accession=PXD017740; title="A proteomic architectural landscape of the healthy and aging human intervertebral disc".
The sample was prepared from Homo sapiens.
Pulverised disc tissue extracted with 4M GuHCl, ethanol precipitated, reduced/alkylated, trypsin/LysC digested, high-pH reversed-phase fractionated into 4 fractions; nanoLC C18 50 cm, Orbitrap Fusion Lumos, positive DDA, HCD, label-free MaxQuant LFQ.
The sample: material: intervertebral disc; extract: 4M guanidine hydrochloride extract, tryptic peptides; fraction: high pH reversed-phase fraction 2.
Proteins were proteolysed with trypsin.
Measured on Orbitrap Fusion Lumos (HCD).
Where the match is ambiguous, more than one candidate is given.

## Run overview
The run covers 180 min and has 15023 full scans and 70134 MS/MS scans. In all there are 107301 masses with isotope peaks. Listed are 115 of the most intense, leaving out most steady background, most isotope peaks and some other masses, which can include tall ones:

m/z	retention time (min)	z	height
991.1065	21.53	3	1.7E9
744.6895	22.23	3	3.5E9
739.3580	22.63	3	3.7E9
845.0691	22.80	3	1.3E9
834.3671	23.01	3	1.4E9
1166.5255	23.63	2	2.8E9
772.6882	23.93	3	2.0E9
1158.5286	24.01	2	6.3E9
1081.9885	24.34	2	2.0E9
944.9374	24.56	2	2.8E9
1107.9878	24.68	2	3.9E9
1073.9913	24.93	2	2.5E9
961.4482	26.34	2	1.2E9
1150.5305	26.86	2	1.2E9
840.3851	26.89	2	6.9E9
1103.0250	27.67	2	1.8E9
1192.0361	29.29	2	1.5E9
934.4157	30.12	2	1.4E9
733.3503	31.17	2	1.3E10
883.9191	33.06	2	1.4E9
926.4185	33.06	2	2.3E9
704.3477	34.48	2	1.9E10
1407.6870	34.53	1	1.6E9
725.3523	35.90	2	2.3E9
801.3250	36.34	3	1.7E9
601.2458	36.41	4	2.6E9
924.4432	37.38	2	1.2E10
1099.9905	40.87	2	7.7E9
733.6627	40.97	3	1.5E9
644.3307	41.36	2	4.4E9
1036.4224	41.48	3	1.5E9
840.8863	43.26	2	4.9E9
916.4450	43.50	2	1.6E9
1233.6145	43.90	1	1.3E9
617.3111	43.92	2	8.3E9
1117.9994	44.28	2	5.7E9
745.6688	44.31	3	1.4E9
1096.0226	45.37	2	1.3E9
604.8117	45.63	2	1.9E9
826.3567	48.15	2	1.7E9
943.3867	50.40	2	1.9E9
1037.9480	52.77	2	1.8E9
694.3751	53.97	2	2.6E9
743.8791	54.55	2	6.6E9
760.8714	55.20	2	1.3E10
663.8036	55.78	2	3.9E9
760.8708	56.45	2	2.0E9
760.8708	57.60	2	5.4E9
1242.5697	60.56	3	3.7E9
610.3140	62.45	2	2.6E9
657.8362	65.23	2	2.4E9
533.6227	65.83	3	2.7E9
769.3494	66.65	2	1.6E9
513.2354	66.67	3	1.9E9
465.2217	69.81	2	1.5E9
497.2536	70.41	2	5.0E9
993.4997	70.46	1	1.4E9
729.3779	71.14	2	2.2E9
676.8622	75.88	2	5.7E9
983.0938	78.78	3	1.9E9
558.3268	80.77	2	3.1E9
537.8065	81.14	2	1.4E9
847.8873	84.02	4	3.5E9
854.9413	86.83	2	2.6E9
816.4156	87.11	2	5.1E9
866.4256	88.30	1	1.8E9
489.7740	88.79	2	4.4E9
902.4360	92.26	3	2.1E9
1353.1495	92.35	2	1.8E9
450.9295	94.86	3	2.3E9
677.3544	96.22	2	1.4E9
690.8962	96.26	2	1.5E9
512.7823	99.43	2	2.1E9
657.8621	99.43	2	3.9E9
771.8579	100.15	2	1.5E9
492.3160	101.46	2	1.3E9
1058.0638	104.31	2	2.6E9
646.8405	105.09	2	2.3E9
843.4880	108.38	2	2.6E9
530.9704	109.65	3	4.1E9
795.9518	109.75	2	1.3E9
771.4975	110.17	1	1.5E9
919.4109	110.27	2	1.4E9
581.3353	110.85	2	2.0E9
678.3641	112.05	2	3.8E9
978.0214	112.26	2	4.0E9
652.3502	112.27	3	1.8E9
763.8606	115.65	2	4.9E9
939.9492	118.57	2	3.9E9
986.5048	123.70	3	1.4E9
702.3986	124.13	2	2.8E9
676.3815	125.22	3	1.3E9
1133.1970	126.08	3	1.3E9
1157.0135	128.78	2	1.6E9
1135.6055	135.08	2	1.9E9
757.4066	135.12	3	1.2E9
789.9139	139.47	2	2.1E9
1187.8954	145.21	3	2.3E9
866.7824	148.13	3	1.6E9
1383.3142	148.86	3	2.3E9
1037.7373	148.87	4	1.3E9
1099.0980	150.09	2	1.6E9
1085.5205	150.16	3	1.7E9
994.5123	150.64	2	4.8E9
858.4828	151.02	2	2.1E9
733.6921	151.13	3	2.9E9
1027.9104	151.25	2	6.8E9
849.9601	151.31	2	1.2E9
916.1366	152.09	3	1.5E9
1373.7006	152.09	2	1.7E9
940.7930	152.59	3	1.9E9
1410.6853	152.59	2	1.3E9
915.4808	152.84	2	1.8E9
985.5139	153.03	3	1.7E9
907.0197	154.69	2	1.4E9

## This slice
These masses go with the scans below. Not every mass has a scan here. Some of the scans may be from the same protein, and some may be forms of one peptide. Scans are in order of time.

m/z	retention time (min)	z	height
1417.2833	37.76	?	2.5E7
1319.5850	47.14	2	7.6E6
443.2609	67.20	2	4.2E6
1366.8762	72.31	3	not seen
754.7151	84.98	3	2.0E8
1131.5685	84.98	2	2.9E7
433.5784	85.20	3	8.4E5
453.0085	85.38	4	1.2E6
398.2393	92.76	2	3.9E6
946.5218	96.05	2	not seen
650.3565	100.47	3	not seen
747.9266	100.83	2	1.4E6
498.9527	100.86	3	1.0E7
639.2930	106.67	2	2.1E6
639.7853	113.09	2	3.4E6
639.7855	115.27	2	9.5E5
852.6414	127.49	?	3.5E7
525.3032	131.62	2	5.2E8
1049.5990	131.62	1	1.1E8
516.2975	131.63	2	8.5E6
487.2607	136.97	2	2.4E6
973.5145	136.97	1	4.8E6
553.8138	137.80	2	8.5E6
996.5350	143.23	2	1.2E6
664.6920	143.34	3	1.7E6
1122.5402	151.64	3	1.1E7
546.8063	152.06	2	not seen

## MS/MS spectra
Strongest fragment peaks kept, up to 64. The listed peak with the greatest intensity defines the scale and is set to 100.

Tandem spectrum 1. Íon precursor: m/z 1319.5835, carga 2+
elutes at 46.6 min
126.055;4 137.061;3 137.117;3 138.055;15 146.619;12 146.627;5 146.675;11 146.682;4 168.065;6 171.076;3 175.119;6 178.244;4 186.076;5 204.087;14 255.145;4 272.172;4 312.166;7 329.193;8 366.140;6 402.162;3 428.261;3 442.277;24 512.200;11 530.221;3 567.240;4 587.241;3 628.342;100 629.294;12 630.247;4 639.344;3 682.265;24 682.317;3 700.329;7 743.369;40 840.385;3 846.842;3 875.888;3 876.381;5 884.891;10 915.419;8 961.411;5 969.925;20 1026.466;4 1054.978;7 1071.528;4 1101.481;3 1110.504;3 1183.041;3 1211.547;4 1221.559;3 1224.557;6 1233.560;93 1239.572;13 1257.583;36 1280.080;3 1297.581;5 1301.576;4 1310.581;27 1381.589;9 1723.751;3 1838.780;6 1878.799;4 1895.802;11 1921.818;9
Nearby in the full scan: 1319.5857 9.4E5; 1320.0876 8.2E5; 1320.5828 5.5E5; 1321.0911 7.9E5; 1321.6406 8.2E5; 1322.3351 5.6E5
Peptide matches: {"GDTGAQGLP[+15.9949]GPP[+15.9949]GEDGERGDDGEIGPR": "70%"}
Protein: Collagen alpha-2(XI) chain (COL11A2, P13942), if the peptide is right
Fragment assignments:
  171.076 int P[+15.9949]G
  175.119 y1
  255.145 y2-NH3
  272.172 y2
  312.166 y3-NH3
  329.193 y3
  402.162 b5
  442.277 y4
  512.200 int PP[+15.9949]GED
  530.221 b6
  567.240 int P[+15.9949]GPP[+15.9949]GE
  587.241 b7
  628.342 y6
  682.317 b8-H2O
  700.329 b8
  743.369 y7
  840.385 y8-H2O
  875.888 y17-H2O++
  876.381 y17-NH3++
  884.891 y17++
  915.419 y9
  961.411 y19-NH3++
  969.925 y19++
  1026.466 y20++
  1054.978 y21++
  1071.528 y10
  1110.504 y22-NH3++
  1183.041 y24++
  1224.557 y25-H2O++
  1233.560 y25++
  1239.572 y12-H2O
  1257.583 y12
  1310.581 p-H2O++
  1381.589 b15
  1723.751 b18
  1895.802 b20
  1921.818 y19-NH3

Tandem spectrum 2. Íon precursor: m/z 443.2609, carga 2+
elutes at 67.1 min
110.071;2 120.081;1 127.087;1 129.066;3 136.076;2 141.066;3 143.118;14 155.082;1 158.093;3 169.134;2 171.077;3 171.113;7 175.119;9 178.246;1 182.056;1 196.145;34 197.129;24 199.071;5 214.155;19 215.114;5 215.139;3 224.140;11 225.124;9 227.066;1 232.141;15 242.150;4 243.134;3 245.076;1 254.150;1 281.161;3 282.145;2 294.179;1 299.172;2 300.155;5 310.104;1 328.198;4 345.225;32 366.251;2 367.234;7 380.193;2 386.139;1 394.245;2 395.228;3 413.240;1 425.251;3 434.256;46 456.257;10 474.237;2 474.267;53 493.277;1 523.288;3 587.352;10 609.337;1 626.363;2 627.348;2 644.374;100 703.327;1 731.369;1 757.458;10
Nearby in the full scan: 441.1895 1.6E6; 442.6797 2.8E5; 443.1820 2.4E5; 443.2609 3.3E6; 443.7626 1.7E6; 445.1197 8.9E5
Peptide matches: {"QLGLELGR": "80%", "QIGLELGR": "20%"}
Protein: Collagen alpha-2(XI) chain (COL11A2, P13942) (or a close relative)
Fragment assignments, assuming the first:
  143.118 int LG-CO
  158.093 y1-NH3
  171.113 int LG
  175.119 y1
  214.155 a2
  215.114 y2-NH3
  215.139 int LE-CO
  224.140 b2-H2O
  225.124 b2-NH3
  232.141 y2
  242.150 b2
  243.134 int LE
  281.161 b3-H2O
  282.145 b3-NH3
  294.179 y5++
  299.172 b3
  300.155 int GLE
  328.198 y3-NH3
  345.225 y3
  394.245 b4-H2O
  395.228 b4-NH3
  413.240 int LGLE
  434.256 p-H2O++
  456.257 y4-H2O
  474.267 y4
  523.288 b5-H2O
  587.352 y5
  626.363 y6-H2O
  627.348 y6-NH3
  644.374 y6
  757.458 y7

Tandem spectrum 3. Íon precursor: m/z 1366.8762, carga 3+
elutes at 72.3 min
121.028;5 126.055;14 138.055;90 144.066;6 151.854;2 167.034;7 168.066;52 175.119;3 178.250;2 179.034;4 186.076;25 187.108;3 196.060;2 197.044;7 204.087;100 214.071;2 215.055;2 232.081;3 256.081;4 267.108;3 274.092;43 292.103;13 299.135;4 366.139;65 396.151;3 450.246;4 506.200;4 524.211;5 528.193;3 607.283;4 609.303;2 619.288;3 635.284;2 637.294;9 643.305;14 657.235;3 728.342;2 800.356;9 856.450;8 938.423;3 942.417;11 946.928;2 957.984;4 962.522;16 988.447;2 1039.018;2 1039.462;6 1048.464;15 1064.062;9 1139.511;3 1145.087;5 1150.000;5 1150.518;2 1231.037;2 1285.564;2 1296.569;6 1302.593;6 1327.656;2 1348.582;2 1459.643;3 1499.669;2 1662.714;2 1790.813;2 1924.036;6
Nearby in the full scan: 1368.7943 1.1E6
Peptide matches: {"EHEGAIYPDN[+2204.7724]TTDFQR as its M+1 isotope": "90%"}
Protein: Ceruloplasmin (CP, P00450)
Fragment assignments:
  138.055 ox HexNAc fragment
  144.066 ox HexNAc fragment
  168.066 ox HexNAc-2H2O
  175.119 y1
  186.076 ox HexNAc-H2O
  204.087 ox HexNAc
  267.108 b2
  274.092 ox NeuAc-H2O
  292.103 ox NeuAc
  366.139 ox HexHexNAc
  396.151 b3
  450.246 y3
  506.200 b5-H2O
  524.211 b5
  528.193 ox Hex2HexNAc
  609.303 a6
  619.288 b6-H2O
  637.294 b6
  657.235 ox HexHexNAcNeuAc
  800.356 b7
  946.928 Y0++
  1048.464 Y1++
  1150.000 Y2++
  1231.037 Y3++

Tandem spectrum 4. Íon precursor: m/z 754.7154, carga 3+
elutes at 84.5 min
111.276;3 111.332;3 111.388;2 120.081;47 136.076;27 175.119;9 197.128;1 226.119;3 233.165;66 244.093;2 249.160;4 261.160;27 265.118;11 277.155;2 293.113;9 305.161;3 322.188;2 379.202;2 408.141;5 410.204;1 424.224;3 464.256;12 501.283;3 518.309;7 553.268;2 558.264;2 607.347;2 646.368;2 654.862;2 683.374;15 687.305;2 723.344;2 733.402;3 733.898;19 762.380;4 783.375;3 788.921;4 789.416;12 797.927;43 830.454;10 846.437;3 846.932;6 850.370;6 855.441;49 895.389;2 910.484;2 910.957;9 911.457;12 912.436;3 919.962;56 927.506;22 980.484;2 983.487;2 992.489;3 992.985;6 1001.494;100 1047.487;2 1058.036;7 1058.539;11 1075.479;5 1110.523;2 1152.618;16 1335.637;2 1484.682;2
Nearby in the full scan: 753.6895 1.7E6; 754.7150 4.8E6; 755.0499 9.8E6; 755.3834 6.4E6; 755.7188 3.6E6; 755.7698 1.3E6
Peptide matches: {"FLYEDQTGRPQPPSQPVFR": "99%"}
Protein: Collagen alpha-2(XI) chain (COL11A2, P13942)
Fragment assignments:
  120.081 imm(F)
  136.076 imm(Y)
  175.119 y1
  197.128 int PV
  226.119 int PQ
  233.165 a2
  244.093 int DQ
  249.160 int LY-CO
  261.160 b2
  265.118 int YE-CO
  277.155 int LY
  293.113 int YE
  305.161 y2-NH3
  322.188 y2
  408.141 int YED
  410.204 int QPPS
  424.224 b3
  464.256 y8++
  501.283 y4-NH3
  518.309 y4
  553.268 b4
  646.368 y5
  654.862 y11++
  683.374 y12++
  733.402 y6
  733.898 y13++
  788.921 y14-H2O++
  789.416 y14-NH3++
  797.927 y14++
  830.454 y7
  846.437 y15-H2O++
  846.932 y15-NH3++
  855.441 y15++
  910.484 y8-NH3
  910.957 y16-H2O++
  911.457 y16-NH3++
  912.436 b16-H2O++
  919.962 y16++
  927.506 y8
  992.489 y17-H2O++
  992.985 y17-NH3++
  1001.494 y17++
  1058.036 y18++
  1058.539 y18++ isotope
  1110.523 b9
  1152.618 y10
  1335.637 b11

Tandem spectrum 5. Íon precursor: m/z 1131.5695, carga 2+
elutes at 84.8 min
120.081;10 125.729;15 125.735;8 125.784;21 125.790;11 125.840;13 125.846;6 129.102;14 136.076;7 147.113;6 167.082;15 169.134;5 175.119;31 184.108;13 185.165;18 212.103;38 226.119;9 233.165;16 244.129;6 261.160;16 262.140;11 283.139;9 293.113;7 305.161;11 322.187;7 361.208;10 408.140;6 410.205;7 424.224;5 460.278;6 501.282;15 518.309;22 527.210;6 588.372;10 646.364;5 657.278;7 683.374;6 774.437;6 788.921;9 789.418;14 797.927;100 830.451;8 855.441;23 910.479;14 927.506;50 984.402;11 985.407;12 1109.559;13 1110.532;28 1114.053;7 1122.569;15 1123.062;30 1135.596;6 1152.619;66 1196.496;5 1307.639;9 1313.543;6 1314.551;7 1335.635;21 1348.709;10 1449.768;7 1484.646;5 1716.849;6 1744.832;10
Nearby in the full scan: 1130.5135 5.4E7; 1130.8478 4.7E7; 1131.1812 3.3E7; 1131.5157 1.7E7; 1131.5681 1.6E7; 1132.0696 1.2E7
Same neutral mass as scan 4, at another charge and at about the same time. Shared peaks include that scan's y4, y5, y7, y8, y10, y12++, y14++ and y15++.
Peptide matches: {"FLYEDQTGRPQPPSQPVFR": "99%"}
Protein: Collagen alpha-2(XI) chain (COL11A2, P13942)
Fragment assignments:
  120.081 imm(F)
  136.076 imm(Y)
  175.119 y1
  226.119 int PQ
  233.165 a2
  261.160 b2
  293.113 int YE
  305.161 y2-NH3
  322.187 y2
  408.140 int YED
  410.205 int QPPS
  424.224 b3
  501.282 y4-NH3
  518.309 y4
  646.364 y5
  683.374 y12++
  788.921 y14-H2O++
  789.418 y14-NH3++
  797.927 y14++
  830.451 y7
  855.441 y15++
  910.479 y8-NH3
  927.506 y8
  1110.532 b9
  1122.569 p-H2O++
  1123.062 p-NH3++
  1135.596 y10-NH3
  1152.619 y10
  1307.639 a11
  1335.635 b11
  1348.709 y12-NH3
  1449.768 y13-NH3
  1744.832 b15
Probably co-isolated: LVPNPGQEDADRDGVGDVC[+57.0215]QDDFDADKVVDK/3 at m/z 1130.18, with y1 147.113, y2 262.140, y3 361.208, y4 460.278, y5 588.372, y7 774.437

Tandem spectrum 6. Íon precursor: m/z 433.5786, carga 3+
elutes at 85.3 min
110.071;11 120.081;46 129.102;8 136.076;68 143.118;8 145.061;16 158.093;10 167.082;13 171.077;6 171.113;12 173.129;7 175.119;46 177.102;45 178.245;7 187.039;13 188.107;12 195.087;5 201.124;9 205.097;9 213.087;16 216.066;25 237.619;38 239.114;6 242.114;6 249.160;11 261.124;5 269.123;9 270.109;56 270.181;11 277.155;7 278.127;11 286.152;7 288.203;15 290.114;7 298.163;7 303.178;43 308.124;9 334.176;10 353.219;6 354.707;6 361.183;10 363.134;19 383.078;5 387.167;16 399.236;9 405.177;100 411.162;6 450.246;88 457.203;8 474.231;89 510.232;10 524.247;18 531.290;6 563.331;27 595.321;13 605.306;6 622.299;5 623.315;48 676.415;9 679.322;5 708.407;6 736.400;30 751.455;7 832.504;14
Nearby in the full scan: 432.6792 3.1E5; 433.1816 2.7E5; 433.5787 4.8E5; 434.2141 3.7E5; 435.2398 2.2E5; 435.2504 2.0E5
Peptide matches: {"LDTHGVIIFGAR": "99%"}
Protein: Collagen alpha-2(XI) chain (COL11A2, P13942)
Fragment assignments:
  110.071 imm(H)
  120.081 imm(F)
  158.093 y1-NH3
  175.119 y1
  201.124 a2
  270.181 int GVI
  286.152 y3-NH3
  303.178 y3
  411.162 int DTHG
  450.246 y4
  524.247 b5
  563.331 y5
  595.321 a6
  605.306 b6-H2O
  623.315 b6
  676.415 y6
  708.407 a7
  736.400 b7
  832.504 y8

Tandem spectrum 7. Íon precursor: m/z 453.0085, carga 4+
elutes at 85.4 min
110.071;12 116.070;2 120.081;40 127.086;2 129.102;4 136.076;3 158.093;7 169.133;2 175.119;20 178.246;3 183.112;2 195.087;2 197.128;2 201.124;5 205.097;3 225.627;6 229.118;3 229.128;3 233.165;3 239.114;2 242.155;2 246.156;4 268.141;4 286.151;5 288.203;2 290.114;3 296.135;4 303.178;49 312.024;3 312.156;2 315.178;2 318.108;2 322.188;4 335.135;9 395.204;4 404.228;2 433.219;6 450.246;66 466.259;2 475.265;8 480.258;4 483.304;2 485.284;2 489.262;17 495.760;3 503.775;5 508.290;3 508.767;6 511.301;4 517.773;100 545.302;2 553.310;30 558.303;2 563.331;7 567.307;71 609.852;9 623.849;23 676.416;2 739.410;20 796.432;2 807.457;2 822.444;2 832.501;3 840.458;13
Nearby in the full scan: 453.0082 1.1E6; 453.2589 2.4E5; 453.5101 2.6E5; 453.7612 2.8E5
Compared with scan 6, the neutral mass is about 510.29 Da heavier. The peaks in common include scan 6's y1, y3, y4, y5, y6 and y8.
Peptide matches: {"SARPVLDTHGVIIFGAR": "99%"}
Protein: Collagen alpha-2(XI) chain (COL11A2, P13942)
Fragment assignments:
  110.071 imm(H)
  120.081 imm(F)
  158.093 b3++
  169.133 int PV-CO
  175.119 y1
  195.087 int HG
  197.128 int PV
  201.124 int LD-CO
  205.097 int FG
  225.627 y4++
  229.118 int LD
  229.128 y2-NH3
  239.114 int TH
  246.156 y2
  286.151 y3-NH3
  296.135 int THG
  303.178 y3
  315.178 b3
  395.204 b4-NH3
  433.219 y4-NH3
  450.246 y4
  480.258 b9-H2O++
  483.304 a5
  485.284 y9++
  489.262 b9++
  508.767 b10-H2O++
  511.301 b5
  517.773 b10++
  558.303 b11-H2O++
  563.331 y5
  567.307 b11++
  623.849 b12++
  676.416 y6
  739.410 b7
  822.444 b8-H2O
  832.501 y8
  840.458 b8

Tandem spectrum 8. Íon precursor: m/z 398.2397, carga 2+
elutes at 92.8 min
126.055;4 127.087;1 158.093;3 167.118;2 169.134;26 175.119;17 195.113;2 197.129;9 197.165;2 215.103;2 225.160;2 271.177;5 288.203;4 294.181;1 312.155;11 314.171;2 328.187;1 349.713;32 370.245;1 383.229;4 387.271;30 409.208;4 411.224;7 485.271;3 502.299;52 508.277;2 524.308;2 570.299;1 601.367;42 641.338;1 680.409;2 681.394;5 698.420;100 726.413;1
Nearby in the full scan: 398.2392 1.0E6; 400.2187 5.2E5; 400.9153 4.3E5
Peptide matches: {"PPVDVLR": "99%"}
Protein: Collagen alpha-2(XI) chain (COL11A2, P13942)
Fragment assignments:
  158.093 y1-NH3
  167.118 a2
  169.134 int PV-CO
  175.119 y1
  195.113 b2
  197.129 int PV
  215.103 int VD
  271.177 y2-NH3
  288.203 y2
  294.181 b3
  312.155 int PVD
  314.171 int VDV
  328.187 int DVL
  349.713 y6++
  370.245 y3-NH3
  387.271 y3
  409.208 b4
  411.224 int PVDV
  485.271 y4-NH3
  502.299 y4
  508.277 b5
  524.308 int PVDVL
  601.367 y5
  680.409 y6-H2O
  681.394 y6-NH3
  698.420 y6

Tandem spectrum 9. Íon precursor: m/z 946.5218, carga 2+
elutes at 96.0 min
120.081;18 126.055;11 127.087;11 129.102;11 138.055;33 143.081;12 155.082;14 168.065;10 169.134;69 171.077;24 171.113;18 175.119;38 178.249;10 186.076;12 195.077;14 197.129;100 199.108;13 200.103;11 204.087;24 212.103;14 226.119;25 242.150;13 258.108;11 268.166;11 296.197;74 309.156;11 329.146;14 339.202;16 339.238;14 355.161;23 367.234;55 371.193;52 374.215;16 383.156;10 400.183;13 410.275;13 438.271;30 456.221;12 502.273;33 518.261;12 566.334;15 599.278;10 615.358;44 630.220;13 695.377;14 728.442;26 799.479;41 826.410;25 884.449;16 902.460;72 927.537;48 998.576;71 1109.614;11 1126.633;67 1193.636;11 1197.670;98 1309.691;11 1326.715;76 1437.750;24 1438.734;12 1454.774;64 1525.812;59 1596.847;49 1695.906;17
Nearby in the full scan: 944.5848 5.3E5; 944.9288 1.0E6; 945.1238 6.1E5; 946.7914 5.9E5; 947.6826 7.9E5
Peptide matches: {"PVVAAQEAQAQAILQQAR": "99%"}
Protein: Collagen alpha-2(XI) chain (COL11A2, P13942)
Fragment assignments:
  143.081 int AA
  169.134 a2
  171.113 int VA
  175.119 y1
  197.129 b2
  200.103 int AQ
  242.150 int LQ
  258.108 int QE
  296.197 b3
  329.146 int AQE
  339.238 a4
  367.234 b4
  374.215 y3
  400.183 int AAQE
  410.275 a5
  438.271 b5
  502.273 y4
  566.334 b6
  615.358 y5
  695.377 b7
  728.442 y6
  799.479 y7
  927.537 y8
  998.576 y9
  1109.614 y10-NH3
  1126.633 y10
  1197.670 y11
  1309.691 y12-NH3
  1326.715 y12
  1437.750 y13-NH3
  1454.774 y13
  1525.812 y14
  1596.847 y15
  1695.906 y16

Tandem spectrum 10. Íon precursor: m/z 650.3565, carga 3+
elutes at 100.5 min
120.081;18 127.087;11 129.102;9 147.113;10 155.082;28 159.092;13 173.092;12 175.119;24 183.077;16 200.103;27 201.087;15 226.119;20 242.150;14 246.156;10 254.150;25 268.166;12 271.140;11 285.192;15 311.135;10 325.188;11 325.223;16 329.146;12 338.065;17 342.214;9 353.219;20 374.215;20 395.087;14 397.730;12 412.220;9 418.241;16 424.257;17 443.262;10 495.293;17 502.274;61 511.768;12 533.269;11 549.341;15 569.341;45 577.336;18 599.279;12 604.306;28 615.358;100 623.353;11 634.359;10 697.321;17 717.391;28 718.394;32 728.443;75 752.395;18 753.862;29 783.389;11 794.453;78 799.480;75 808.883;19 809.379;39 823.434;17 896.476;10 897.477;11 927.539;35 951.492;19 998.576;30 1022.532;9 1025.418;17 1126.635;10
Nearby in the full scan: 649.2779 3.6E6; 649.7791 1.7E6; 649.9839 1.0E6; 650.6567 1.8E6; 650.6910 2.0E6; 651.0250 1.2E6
Compared with scan 9, the neutral mass is about 57.02 Da heavier. Shared peaks include scan 9's y3, y4, y5, y6, y7, y8, y9 and y10. Moved by the same mass: scan 9's b2 to 254.150 (b3 here), b3 to 353.219 (b4 here), b4 to 424.257 (b5 here), b5 to 495.293 (b6 here), b6 to 623.353 (b7 here).
Peptide matches: {"GPVVAAQEAQAQAILQQAR": "99%"}
Protein: Collagen alpha-2(XI) chain (COL11A2, P13942)
Fragment assignments:
  127.087 a2
  155.082 b2
  173.092 int EA-CO
  175.119 y1
  183.077 int EA-H2O
  200.103 int AQ
  201.087 int EA
  242.150 int LQ
  246.156 y2
  254.150 b3
  271.140 int AAQ
  311.135 int AQE-H2O
  325.223 a4
  329.146 int AQE
  353.219 b4
  374.215 y3
  424.257 b5
  495.293 b6
  502.274 y4
  615.358 y5
  623.353 b7
  728.443 y6
  752.395 b8
  799.480 y7
  823.434 b9
  927.539 y8
  951.492 b10
  998.576 y9
  1022.532 b11
  1126.635 y10

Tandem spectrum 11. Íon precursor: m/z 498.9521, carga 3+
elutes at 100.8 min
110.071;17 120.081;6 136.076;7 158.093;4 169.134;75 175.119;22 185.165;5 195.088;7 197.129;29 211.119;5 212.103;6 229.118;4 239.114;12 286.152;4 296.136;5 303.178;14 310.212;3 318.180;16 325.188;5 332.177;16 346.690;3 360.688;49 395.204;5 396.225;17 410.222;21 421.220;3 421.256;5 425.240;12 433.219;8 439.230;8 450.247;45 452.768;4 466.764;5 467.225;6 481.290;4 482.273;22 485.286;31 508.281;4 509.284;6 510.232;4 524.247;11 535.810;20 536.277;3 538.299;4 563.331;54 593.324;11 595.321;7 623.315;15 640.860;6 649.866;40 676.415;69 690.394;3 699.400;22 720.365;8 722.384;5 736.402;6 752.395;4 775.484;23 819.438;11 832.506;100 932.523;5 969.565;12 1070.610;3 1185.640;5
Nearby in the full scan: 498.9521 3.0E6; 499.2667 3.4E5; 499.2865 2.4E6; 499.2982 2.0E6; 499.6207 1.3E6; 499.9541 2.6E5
Compared with scan 6, the neutral mass is about 196.12 Da heavier. Shared peaks include that scan's y1, y3, y4, y5, y6 and y8. Shifted by that mass: scan 6's b5 to 720.365 (b7 here), b6 to 819.438 (b8 here), b7 to 932.523 (b9 here).
Peptide matches: {"PVLDTHGVIIFGAR": "99%"}
Protein: Collagen alpha-2(XI) chain (COL11A2, P13942)
Fragment assignments:
  110.071 imm(H)
  120.081 imm(F)
  158.093 y1-NH3
  169.134 a2
  175.119 y1
  195.088 int HG
  197.129 b2
  211.119 int TH-CO
  229.118 int LD
  239.114 int TH
  286.152 y3-NH3
  296.136 int THG
  303.178 y3
  310.212 b3
  318.180 int IFG
  332.177 b6++
  360.688 b7++
  395.204 int THGV
  410.222 b8++
  425.240 b4
  433.219 y4-NH3
  450.247 y4
  466.764 b9++
  467.225 int LDTH
  485.286 y9++
  508.281 b5-H2O
  535.810 y10++
  563.331 y5
  593.324 y11++
  640.860 y12-H2O++
  649.866 y12++
  676.415 y6
  690.394 y13-H2O++
  699.400 y13++
  720.365 b7
  775.484 y7
  819.438 b8
  832.506 y8
  932.523 b9
  969.565 y9
  1070.610 y10
  1185.640 y11

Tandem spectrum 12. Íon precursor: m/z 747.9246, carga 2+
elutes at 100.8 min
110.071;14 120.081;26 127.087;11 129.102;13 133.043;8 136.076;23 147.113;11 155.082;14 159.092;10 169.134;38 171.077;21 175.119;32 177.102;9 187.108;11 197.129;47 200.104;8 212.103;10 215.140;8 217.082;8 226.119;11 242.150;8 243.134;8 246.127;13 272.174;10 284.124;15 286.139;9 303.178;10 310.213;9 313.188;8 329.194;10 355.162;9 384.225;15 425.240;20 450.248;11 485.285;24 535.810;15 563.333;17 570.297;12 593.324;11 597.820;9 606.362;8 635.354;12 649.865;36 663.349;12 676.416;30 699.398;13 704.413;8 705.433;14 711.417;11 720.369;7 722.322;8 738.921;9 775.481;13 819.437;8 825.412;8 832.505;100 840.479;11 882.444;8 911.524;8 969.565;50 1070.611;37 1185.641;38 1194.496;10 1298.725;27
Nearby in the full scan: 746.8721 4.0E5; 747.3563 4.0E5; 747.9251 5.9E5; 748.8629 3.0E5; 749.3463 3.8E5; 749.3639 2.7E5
The same neutral mass as scan 11, in a different charge state and at about the same time. Recurring here: that scan's y9, y9++, y10, y10++, y11, y11++, y12++ and y13++.
Peptide matches: {"PVLDTHGVIIFGAR": "99%"}
Protein: Collagen alpha-2(XI) chain (COL11A2, P13942)
Fragment assignments:
  110.071 imm(H)
  120.081 imm(F)
  169.134 a2
  175.119 y1
  197.129 b2
  217.082 int DT
  303.178 y3
  310.213 b3
  425.240 b4
  450.248 y4
  485.285 y9++
  535.810 y10++
  563.333 y5
  593.324 y11++
  635.354 a6
  649.865 y12++
  663.349 b6
  676.416 y6
  699.398 y13++
  720.369 b7
  738.921 p-H2O++
  775.481 y7
  819.437 b8
  832.505 y8
  969.565 y9
  1070.611 y10
  1185.641 y11
  1298.725 y12

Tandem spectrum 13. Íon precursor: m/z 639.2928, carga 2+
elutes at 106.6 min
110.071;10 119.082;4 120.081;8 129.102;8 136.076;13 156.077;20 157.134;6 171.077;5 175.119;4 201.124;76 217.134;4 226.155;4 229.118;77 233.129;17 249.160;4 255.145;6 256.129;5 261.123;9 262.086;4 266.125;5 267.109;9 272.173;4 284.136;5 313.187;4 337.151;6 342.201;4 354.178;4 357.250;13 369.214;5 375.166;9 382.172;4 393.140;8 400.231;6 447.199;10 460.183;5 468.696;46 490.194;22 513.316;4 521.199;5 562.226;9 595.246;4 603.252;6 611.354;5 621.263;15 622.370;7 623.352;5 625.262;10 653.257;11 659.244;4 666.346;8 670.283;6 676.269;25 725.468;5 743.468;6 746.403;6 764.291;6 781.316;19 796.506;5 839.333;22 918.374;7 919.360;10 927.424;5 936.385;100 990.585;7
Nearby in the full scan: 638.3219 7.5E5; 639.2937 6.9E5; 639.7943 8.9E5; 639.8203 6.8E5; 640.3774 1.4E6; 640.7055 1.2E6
Peptide matches: {"DLIPYNDYQH": "99%"}
Protein: Isoform 2 of Collagen alpha-1(XIV) chain (COL14A1, Q05707-2)
Fragment assignments:
  110.071 imm(H)
  136.076 imm(Y)
  156.077 y1
  201.124 a2
  229.118 b2
  233.129 int PY-CO
  261.123 int PY
  266.125 y2-H2O
  267.109 y2-NH3
  284.136 y2
  342.201 b3
  375.166 int PYN
  393.140 int YND
  447.199 y3
  460.183 y7-NH3++
  468.696 y7++
  490.194 int PYND
  521.199 int NDYQ
  562.226 y4
  653.257 int PYNDY
  659.244 y5-NH3
  676.269 y5
  781.316 int PYNDYQ
  839.333 y6
  918.374 y7-H2O
  919.360 y7-NH3
  936.385 y7

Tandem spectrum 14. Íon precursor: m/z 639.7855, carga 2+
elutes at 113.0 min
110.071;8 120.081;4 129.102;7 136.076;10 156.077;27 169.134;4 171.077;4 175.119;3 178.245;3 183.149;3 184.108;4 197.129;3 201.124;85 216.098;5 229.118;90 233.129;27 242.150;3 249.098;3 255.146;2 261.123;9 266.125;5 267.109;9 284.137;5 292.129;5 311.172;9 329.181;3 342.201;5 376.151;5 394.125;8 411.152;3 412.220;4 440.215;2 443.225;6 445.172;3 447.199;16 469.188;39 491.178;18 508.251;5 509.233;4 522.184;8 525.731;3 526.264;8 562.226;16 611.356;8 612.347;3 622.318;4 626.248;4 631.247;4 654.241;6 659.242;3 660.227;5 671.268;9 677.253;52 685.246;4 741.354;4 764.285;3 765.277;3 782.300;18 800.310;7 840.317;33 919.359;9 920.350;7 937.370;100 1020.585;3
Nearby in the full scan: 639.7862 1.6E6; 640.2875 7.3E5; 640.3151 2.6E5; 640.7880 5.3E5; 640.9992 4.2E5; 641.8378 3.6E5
Relative to scan 13, the neutral mass is about 0.99 Da heavier. Recurring here: scan 13's b2, b3, y1, y2, y3 and y4. Shifted by that mass, divided by the ion's charge: that scan's y5 to 677.253, y6 to 840.317, y7 to 937.370, y7++ to 469.188.
Peptide matches: {"DLIPYN[+0.9840]DYQH": "99%"}
Protein: Isoform 2 of Collagen alpha-1(XIV) chain (COL14A1, Q05707-2)
Fragment assignments:
  110.071 imm(H)
  136.076 imm(Y)
  156.077 y1
  201.124 a2
  229.118 b2
  233.129 int PY-CO
  261.123 int PY
  266.125 y2-H2O
  267.109 y2-NH3
  284.137 y2
  292.129 int YQ
  342.201 b3
  376.151 int PYN[+0.9840]
  394.125 int YN[+0.9840]D
  447.199 y3
  469.188 y7++
  491.178 int PYN[+0.9840]D
  522.184 int N[+0.9840]DYQ
  525.731 y8++
  562.226 y4
  654.241 int PYN[+0.9840]DY
  659.242 y5-H2O
  660.227 y5-NH3
  677.253 y5
  782.300 int PYN[+0.9840]DYQ
  840.317 y6
  919.359 y7-H2O
  920.350 y7-NH3
  937.370 y7

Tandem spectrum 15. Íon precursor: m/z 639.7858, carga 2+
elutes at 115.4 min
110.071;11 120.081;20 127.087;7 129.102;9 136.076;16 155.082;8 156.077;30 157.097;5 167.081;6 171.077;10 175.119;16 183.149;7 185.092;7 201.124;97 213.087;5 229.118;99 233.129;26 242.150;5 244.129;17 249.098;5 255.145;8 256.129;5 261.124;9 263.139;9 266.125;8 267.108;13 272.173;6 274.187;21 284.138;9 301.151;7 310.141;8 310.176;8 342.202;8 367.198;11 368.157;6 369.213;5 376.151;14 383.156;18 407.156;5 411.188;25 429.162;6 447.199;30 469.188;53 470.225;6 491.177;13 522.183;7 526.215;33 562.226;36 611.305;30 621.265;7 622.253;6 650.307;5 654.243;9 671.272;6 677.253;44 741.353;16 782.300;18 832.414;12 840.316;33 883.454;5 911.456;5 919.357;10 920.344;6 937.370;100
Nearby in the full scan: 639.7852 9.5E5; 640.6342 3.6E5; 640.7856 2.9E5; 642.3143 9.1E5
The same precursor as scan 14, but 2 min later. Shared peaks include scan 14's y1, y2, y3, y4, y5, y6, y7 and y7++.
Peptide matches: {"DLIPYN[+0.9840]DYQH": "99%"}
Protein: Isoform 2 of Collagen alpha-1(XIV) chain (COL14A1, Q05707-2)
Fragment assignments:
  110.071 imm(H)
  136.076 imm(Y)
  156.077 y1
  201.124 a2
  229.118 b2
  233.129 int PY-CO
  261.124 int PY
  266.125 y2-H2O
  267.108 y2-NH3
  284.138 y2
  342.202 b3
  376.151 int PYN[+0.9840]
  407.156 int DYQ
  447.199 y3
  469.188 y7++
  491.177 int PYN[+0.9840]D
  522.183 int N[+0.9840]DYQ
  562.226 y4
  654.243 int PYN[+0.9840]DY
  677.253 y5
  782.300 int PYN[+0.9840]DYQ
  840.316 y6
  919.357 y7-H2O
  920.344 y7-NH3
  937.370 y7

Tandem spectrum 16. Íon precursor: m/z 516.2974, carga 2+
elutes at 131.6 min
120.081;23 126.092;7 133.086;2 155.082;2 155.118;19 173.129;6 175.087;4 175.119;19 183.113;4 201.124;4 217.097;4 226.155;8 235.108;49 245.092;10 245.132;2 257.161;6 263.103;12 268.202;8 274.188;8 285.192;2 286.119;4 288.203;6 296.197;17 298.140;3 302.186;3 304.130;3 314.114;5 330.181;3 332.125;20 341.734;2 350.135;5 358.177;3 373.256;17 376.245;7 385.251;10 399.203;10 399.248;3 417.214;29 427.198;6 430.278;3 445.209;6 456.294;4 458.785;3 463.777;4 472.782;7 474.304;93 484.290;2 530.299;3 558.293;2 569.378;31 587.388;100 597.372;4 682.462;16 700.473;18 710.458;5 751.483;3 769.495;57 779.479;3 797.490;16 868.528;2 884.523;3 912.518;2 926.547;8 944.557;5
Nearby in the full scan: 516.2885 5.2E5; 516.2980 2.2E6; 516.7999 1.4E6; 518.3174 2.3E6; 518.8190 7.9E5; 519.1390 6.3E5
Peptide matches: {"DFS[-18.0106]LLTVVR": "85%"}
Protein: Collagen alpha-2(XI) chain (COL11A2, P13942)
Fragment assignments:
  120.081 imm(F)
  155.118 int S[-18.0106]L-CO
  173.129 int TV-CO
  175.119 y1
  183.113 int S[-18.0106]L
  201.124 int TV
  217.097 int FS[-18.0106]
  235.108 a2
  245.092 b2-H2O
  257.161 y2-NH3
  263.103 b2
  274.188 y2
  285.192 y5-H2O++
  296.197 int S[-18.0106]LL
  304.130 a3
  314.114 b3-H2O
  330.181 int FS[-18.0106]L
  332.125 b3
  341.734 y6-H2O++
  373.256 y3
  376.245 y7-H2O++
  385.251 y7++
  417.214 a4
  427.198 b4-H2O
  445.209 b4
  456.294 y4-H2O
  458.785 y8++
  474.304 y4
  530.299 a5
  558.293 b5
  569.378 y5-H2O
  587.388 y5
  682.462 y6-H2O
  700.473 y6
  751.483 y7-H2O
  769.495 y7

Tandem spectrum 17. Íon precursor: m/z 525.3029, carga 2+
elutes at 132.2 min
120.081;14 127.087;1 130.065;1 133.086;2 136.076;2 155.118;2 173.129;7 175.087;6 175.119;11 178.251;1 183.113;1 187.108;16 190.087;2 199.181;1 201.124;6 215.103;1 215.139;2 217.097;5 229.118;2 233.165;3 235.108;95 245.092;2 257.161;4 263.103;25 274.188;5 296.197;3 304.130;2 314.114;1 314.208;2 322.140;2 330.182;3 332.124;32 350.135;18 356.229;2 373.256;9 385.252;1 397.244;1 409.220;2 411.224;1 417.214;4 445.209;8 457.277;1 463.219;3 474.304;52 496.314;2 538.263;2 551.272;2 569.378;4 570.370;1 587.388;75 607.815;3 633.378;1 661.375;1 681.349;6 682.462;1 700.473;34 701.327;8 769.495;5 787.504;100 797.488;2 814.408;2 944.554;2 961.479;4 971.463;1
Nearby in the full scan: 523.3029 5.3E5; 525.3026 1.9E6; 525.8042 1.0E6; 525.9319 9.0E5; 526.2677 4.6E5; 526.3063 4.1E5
Relative to scan 16, this peptide measures about 18.01 Da heavier. Recurring here: scan 16's b2, y1, y2, y3, y4, y5 and y6. Shifted by that mass: scan 16's b3 to 350.135, b4 to 463.219, y7 to 787.504.
Peptide matches: {"DFSLLTVVR": "99%"}
Protein: Collagen alpha-2(XI) chain (COL11A2, P13942)
Fragment assignments:
  120.081 imm(F)
  173.129 int SL-CO
  175.119 y1
  183.113 int SL-H2O
  201.124 int SL
  215.139 int LT
  235.108 a2
  245.092 b2-H2O
  257.161 y2-NH3
  263.103 b2
  274.188 y2
  296.197 int SLL-H2O
  314.208 int SLL
  322.140 a3
  332.124 b3-H2O
  350.135 b3
  356.229 y3-NH3
  373.256 y3
  385.252 y7-H2O++
  445.209 b4-H2O
  457.277 y4-NH3
  463.219 b4
  474.304 y4
  569.378 y5-H2O
  587.388 y5
  682.462 y6-H2O
  700.473 y6
  769.495 y7-H2O
  787.504 y7

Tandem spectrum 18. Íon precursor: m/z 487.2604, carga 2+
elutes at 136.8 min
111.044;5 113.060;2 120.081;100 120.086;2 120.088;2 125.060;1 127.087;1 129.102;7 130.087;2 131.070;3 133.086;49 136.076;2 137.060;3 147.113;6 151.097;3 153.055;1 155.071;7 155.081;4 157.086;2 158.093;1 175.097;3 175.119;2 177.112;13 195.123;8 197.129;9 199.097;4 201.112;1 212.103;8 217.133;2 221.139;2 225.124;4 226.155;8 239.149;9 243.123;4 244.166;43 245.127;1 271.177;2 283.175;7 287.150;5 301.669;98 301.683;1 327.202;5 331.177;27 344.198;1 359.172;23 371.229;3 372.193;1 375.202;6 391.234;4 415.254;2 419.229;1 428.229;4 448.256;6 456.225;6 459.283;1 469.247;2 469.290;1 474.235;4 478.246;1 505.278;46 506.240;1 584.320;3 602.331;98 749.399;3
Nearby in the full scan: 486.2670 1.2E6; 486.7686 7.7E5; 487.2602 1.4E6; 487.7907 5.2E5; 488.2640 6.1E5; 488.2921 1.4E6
Peptide matches: {"[-17.0265]-QLFPGGFPK": "99%"}
Protein: Collagen alpha-2(XI) chain (COL11A2, P13942)
Fragment assignments:
  120.081 imm(F)
  127.087 int PG-CO
  129.102 y1-H2O
  130.087 y1-NH3
  147.113 y1
  155.081 int PG
  197.129 a2
  212.103 int PGG
  217.133 int FP-CO
  225.124 b2
  226.155 y2-H2O
  244.166 y2
  245.127 int FP
  301.669 y6++
  344.198 a3
  359.172 int FPGG
  372.193 b3
  375.202 y7++
  391.234 y3
  448.256 y4
  456.225 int PGGFP
  469.247 b4
  505.278 y5
  602.331 y6
  749.399 y7

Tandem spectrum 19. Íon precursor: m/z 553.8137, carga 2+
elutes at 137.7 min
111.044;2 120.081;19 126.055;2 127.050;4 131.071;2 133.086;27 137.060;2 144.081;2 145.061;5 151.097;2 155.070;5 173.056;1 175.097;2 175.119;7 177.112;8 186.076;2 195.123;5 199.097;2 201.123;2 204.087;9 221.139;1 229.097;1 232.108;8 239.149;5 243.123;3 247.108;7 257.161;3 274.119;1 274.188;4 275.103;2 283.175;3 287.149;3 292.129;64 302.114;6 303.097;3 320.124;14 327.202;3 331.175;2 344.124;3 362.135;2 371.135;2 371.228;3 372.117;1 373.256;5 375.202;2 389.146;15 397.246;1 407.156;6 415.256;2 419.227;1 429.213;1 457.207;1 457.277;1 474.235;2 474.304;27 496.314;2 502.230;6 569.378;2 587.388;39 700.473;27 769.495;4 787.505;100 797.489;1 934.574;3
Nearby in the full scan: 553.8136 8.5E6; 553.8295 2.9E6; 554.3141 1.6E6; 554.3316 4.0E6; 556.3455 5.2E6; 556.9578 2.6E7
Compared with scan 17, this peptide measures about 57.02 Da heavier. Shared peaks include scan 17's y1, y2, y3, y4, y5, y6 and y7. Moved by the same mass: that scan's b2 to 320.124, b3 to 407.156.
Peptide matches: {"[+57.0215]-DFSLLTVVR": "80%", "D[+57.0215]FSLLTVVR": "10%"}
Protein: Collagen alpha-2(XI) chain (COL11A2, P13942)
Fragment assignments, assuming the first:
  120.081 imm(F)
  145.061 a1
  173.056 b1
  175.119 y1
  201.123 int SL
  257.161 y2-NH3
  274.188 y2
  292.129 a2
  302.114 b2-H2O
  320.124 b2
  373.256 y3
  389.146 b3-H2O
  407.156 b3
  415.256 int SLLT
  457.277 y4-NH3
  474.304 y4
  502.230 b4-H2O
  569.378 y5-H2O
  587.388 y5
  700.473 y6
  769.495 y7-H2O
  787.505 y7
  934.574 y8

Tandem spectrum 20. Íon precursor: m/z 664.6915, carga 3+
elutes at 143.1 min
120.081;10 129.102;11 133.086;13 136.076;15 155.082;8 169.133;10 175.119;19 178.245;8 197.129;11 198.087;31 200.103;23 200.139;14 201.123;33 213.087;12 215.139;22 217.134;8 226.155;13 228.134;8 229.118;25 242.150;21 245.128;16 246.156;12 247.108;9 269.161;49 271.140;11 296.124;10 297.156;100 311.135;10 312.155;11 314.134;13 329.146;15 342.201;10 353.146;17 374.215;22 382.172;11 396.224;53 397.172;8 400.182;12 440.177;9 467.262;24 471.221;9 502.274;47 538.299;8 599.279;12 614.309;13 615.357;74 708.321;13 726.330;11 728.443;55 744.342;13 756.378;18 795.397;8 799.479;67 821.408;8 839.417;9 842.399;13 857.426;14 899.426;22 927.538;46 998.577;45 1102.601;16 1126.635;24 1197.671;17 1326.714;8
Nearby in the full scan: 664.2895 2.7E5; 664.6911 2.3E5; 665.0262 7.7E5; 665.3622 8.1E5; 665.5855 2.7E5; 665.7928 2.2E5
Against scan 10, the neutral mass is about 43.01 Da heavier. Shared peaks include that scan's y3, y4, y5, y6, y7, y8, y9 and y10. Shifted by that mass: that scan's b2 to 198.087, b3 to 297.156, b4 to 396.224, b5 to 467.262, b6 to 538.299.
Peptide matches: {"[+43.0058]-GPVVAAQEAQAQAILQQAR": "85%"}
Protein: Collagen alpha-2(XI) chain (COL11A2, P13942)
Fragment assignments:
  169.133 int PV-CO
  175.119 y1
  197.129 int PV
  198.087 b2
  200.103 int AQ
  242.150 int LQ
  246.156 y2
  269.161 a3
  271.140 int AAQ
  297.156 b3
  311.135 int AQE-H2O
  329.146 int AQE
  374.215 y3
  396.224 b4
  400.182 int AAQE
  467.262 b5
  502.274 y4
  538.299 b6
  615.357 y5
  728.443 y6
  795.397 b8
  799.479 y7
  927.538 y8
  998.577 y9
  1126.635 y10
  1197.671 y11
  1326.714 y12

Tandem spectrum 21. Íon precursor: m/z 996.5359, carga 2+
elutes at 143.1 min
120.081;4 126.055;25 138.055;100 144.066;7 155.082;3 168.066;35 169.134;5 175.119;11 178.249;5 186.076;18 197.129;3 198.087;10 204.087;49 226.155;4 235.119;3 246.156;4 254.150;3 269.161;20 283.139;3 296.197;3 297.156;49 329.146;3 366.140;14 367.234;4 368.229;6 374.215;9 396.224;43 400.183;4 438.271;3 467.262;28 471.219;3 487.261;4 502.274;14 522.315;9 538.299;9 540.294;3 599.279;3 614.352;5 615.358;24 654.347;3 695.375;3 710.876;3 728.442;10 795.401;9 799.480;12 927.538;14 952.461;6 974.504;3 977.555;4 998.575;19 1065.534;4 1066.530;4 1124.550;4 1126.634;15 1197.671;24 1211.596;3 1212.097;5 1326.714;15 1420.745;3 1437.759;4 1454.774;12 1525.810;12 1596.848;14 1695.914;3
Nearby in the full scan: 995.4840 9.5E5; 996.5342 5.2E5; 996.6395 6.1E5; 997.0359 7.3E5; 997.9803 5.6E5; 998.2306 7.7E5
Same neutral mass as scan 20, in a different charge state and at about the same time. Shared peaks include that scan's y5, y6, y7, y8, y9, y10, y11 and y12.
Peptide matches: {"[+43.0058]-GPVVAAQEAQAQAILQQAR": "90%"}
Protein: Collagen alpha-2(XI) chain (COL11A2, P13942)
Fragment assignments:
  169.134 int PV-CO
  175.119 y1
  197.129 int PV
  198.087 b2
  246.156 y2
  269.161 a3
  296.197 int PVV
  297.156 b3
  329.146 int AQE
  367.234 int PVVA
  368.229 a4
  374.215 y3
  396.224 b4
  400.183 int AAQE
  438.271 int PVVAA
  467.262 b5
  502.274 y4
  538.299 b6
  615.358 y5
  728.442 y6
  795.401 b8
  799.480 y7
  927.538 y8
  998.575 y9
  1065.534 b11
  1066.530 b11 isotope
  1126.634 y10
  1197.671 y11
  1326.714 y12
  1454.774 y13
  1525.810 y14
  1596.848 y15
  1695.914 y16

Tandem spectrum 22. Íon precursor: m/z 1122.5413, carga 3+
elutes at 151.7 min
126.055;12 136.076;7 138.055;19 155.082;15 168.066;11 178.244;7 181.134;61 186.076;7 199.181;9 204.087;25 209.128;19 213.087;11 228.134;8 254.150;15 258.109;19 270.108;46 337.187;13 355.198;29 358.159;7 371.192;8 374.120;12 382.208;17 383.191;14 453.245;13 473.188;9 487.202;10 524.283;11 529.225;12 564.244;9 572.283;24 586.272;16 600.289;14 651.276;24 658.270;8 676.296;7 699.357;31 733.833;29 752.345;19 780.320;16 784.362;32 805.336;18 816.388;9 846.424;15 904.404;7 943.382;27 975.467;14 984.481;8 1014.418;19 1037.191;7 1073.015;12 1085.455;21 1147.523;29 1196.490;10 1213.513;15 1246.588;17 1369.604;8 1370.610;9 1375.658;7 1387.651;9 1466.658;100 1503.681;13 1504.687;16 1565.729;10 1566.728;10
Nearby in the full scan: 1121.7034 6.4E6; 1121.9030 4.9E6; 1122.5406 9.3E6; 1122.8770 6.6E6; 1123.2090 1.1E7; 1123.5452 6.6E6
Peptide matches: {"ILDEEVFEGDVQELAIVPGVQAAYESC[+57.0215]EQK": "99%"}
Protein: Collagen alpha-2(XI) chain (COL11A2, P13942)
Fragment assignments:
  136.076 imm(Y)
  155.082 int PG
  199.181 a2
  228.134 int VQ
  254.150 int VPG
  258.109 int QE
  358.159 int LDE
  371.192 int QEL
  374.120 int DEE
  382.208 int PGVQ
  453.245 int PGVQA
  473.188 int DEEV
  487.202 int LDEE
  524.283 int PGVQAA
  564.244 y4
  600.289 b5
  651.276 y5
  676.296 y12-H2O++
  699.357 b6
  733.833 y13++
  780.320 y6
  846.424 b7
  943.382 y7
  975.467 b8
  1014.418 y8
  1085.455 y9
  1147.523 b10
  1196.490 y10-NH3
  1213.513 y10
  1246.588 b11
  1369.604 y12
  1370.610 y12 isotope
  1466.658 y13
  1503.681 b13
  1504.687 b13 isotope
  1565.729 y14
  1566.728 y14 isotope

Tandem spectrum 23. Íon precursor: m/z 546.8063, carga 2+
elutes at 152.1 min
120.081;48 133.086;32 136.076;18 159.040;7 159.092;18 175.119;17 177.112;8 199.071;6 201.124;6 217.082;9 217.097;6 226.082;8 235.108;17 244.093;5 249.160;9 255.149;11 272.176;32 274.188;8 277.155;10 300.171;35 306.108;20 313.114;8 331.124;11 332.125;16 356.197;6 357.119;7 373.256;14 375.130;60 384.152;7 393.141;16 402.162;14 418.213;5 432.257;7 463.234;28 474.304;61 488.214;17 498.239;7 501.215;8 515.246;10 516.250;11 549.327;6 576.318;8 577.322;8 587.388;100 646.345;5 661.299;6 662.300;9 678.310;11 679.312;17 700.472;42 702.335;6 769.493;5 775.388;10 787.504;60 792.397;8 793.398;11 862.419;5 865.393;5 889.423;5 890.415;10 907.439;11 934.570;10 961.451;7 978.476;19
Against scan 17, the neutral mass is about 43.01 Da heavier. Shared peaks include that scan's y1, y2, y3, y4, y5, y6 and y7. Moved by the same mass: that scan's b2 to 306.108, b3 to 393.141.
Peptide matches: {"[+43.0058]-DFSLLTVVR": "90%"}
Protein: Collagen alpha-2(XI) chain (COL11A2, P13942)
Fragment assignments:
  120.081 imm(F)
  159.040 b1
  175.119 y1
  201.124 int SL
  217.097 int FS-H2O
  235.108 int FS
  274.188 y2
  306.108 b2
  373.256 y3
  375.130 b3-H2O
  393.141 b3
  474.304 y4
  488.214 b4-H2O
  587.388 y5
  700.472 y6
  769.493 y7-H2O
  787.504 y7
  934.570 y8

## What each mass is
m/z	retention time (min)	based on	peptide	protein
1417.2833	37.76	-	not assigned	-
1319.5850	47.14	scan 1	GDTGAQGLP[+15.9949]GPP[+15.9949]GEDGERGDDGEIGPR (uncertain)	COL11A2, if the peptide is right
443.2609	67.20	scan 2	QLGLELGR (I or L uncertain)	COL11A2 (or a close relative)
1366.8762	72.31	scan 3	EHEGAIYPDN[+2204.7724]TTDFQR as its M+1 isotope	CP
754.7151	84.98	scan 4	FLYEDQTGRPQPPSQPVFR	COL11A2
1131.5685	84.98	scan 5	FLYEDQTGRPQPPSQPVFR	COL11A2
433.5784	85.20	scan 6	LDTHGVIIFGAR	COL11A2
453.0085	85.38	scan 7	SARPVLDTHGVIIFGAR	COL11A2
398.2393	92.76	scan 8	PPVDVLR	COL11A2
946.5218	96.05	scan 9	PVVAAQEAQAQAILQQAR	COL11A2
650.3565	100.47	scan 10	GPVVAAQEAQAQAILQQAR	COL11A2
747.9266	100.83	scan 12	PVLDTHGVIIFGAR	COL11A2
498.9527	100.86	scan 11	PVLDTHGVIIFGAR	COL11A2
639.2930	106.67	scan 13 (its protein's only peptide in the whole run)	DLIPYNDYQH	COL14A1 (rests on one peptide)
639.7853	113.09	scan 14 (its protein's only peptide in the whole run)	DLIPYN[+0.9840]DYQH	COL14A1 (rests on one peptide)
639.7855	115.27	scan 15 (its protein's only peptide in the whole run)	DLIPYN[+0.9840]DYQH	COL14A1 (rests on one peptide)
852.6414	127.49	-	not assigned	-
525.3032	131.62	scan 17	DFSLLTVVR	COL11A2
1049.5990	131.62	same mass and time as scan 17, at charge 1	DFSLLTVVR	COL11A2
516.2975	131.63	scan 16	DFS[-18.0106]LLTVVR	COL11A2
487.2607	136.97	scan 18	[-17.0265]-QLFPGGFPK	COL11A2
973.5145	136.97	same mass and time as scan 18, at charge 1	[-17.0265]-QLFPGGFPK	COL11A2
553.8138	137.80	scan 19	[+57.0215]-DFSLLTVVR (site uncertain)	COL11A2
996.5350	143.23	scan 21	[+43.0058]-GPVVAAQEAQAQAILQQAR	COL11A2
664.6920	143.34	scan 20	[+43.0058]-GPVVAAQEAQAQAILQQAR	COL11A2
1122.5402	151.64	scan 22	ILDEEVFEGDVQELAIVPGVQAAYESC[+57.0215]EQK	COL11A2
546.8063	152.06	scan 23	[+43.0058]-DFSLLTVVR	COL11A2

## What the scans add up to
- Scans 2, 4, 5, 6, 7, 8, 9, 10, 11, 12, 16, 17, 18, 19, 20, 21, 22 and 23: 11 peptides of Collagen alpha-2(XI) chain (COL11A2, P13942). These scans cover residues 30-36, 74-91, 111-118, 122-140, 178-224 and 464-482 of its 1736 residues. 1 of the peptides could also come from a close relative. Scan 1 may belong here too.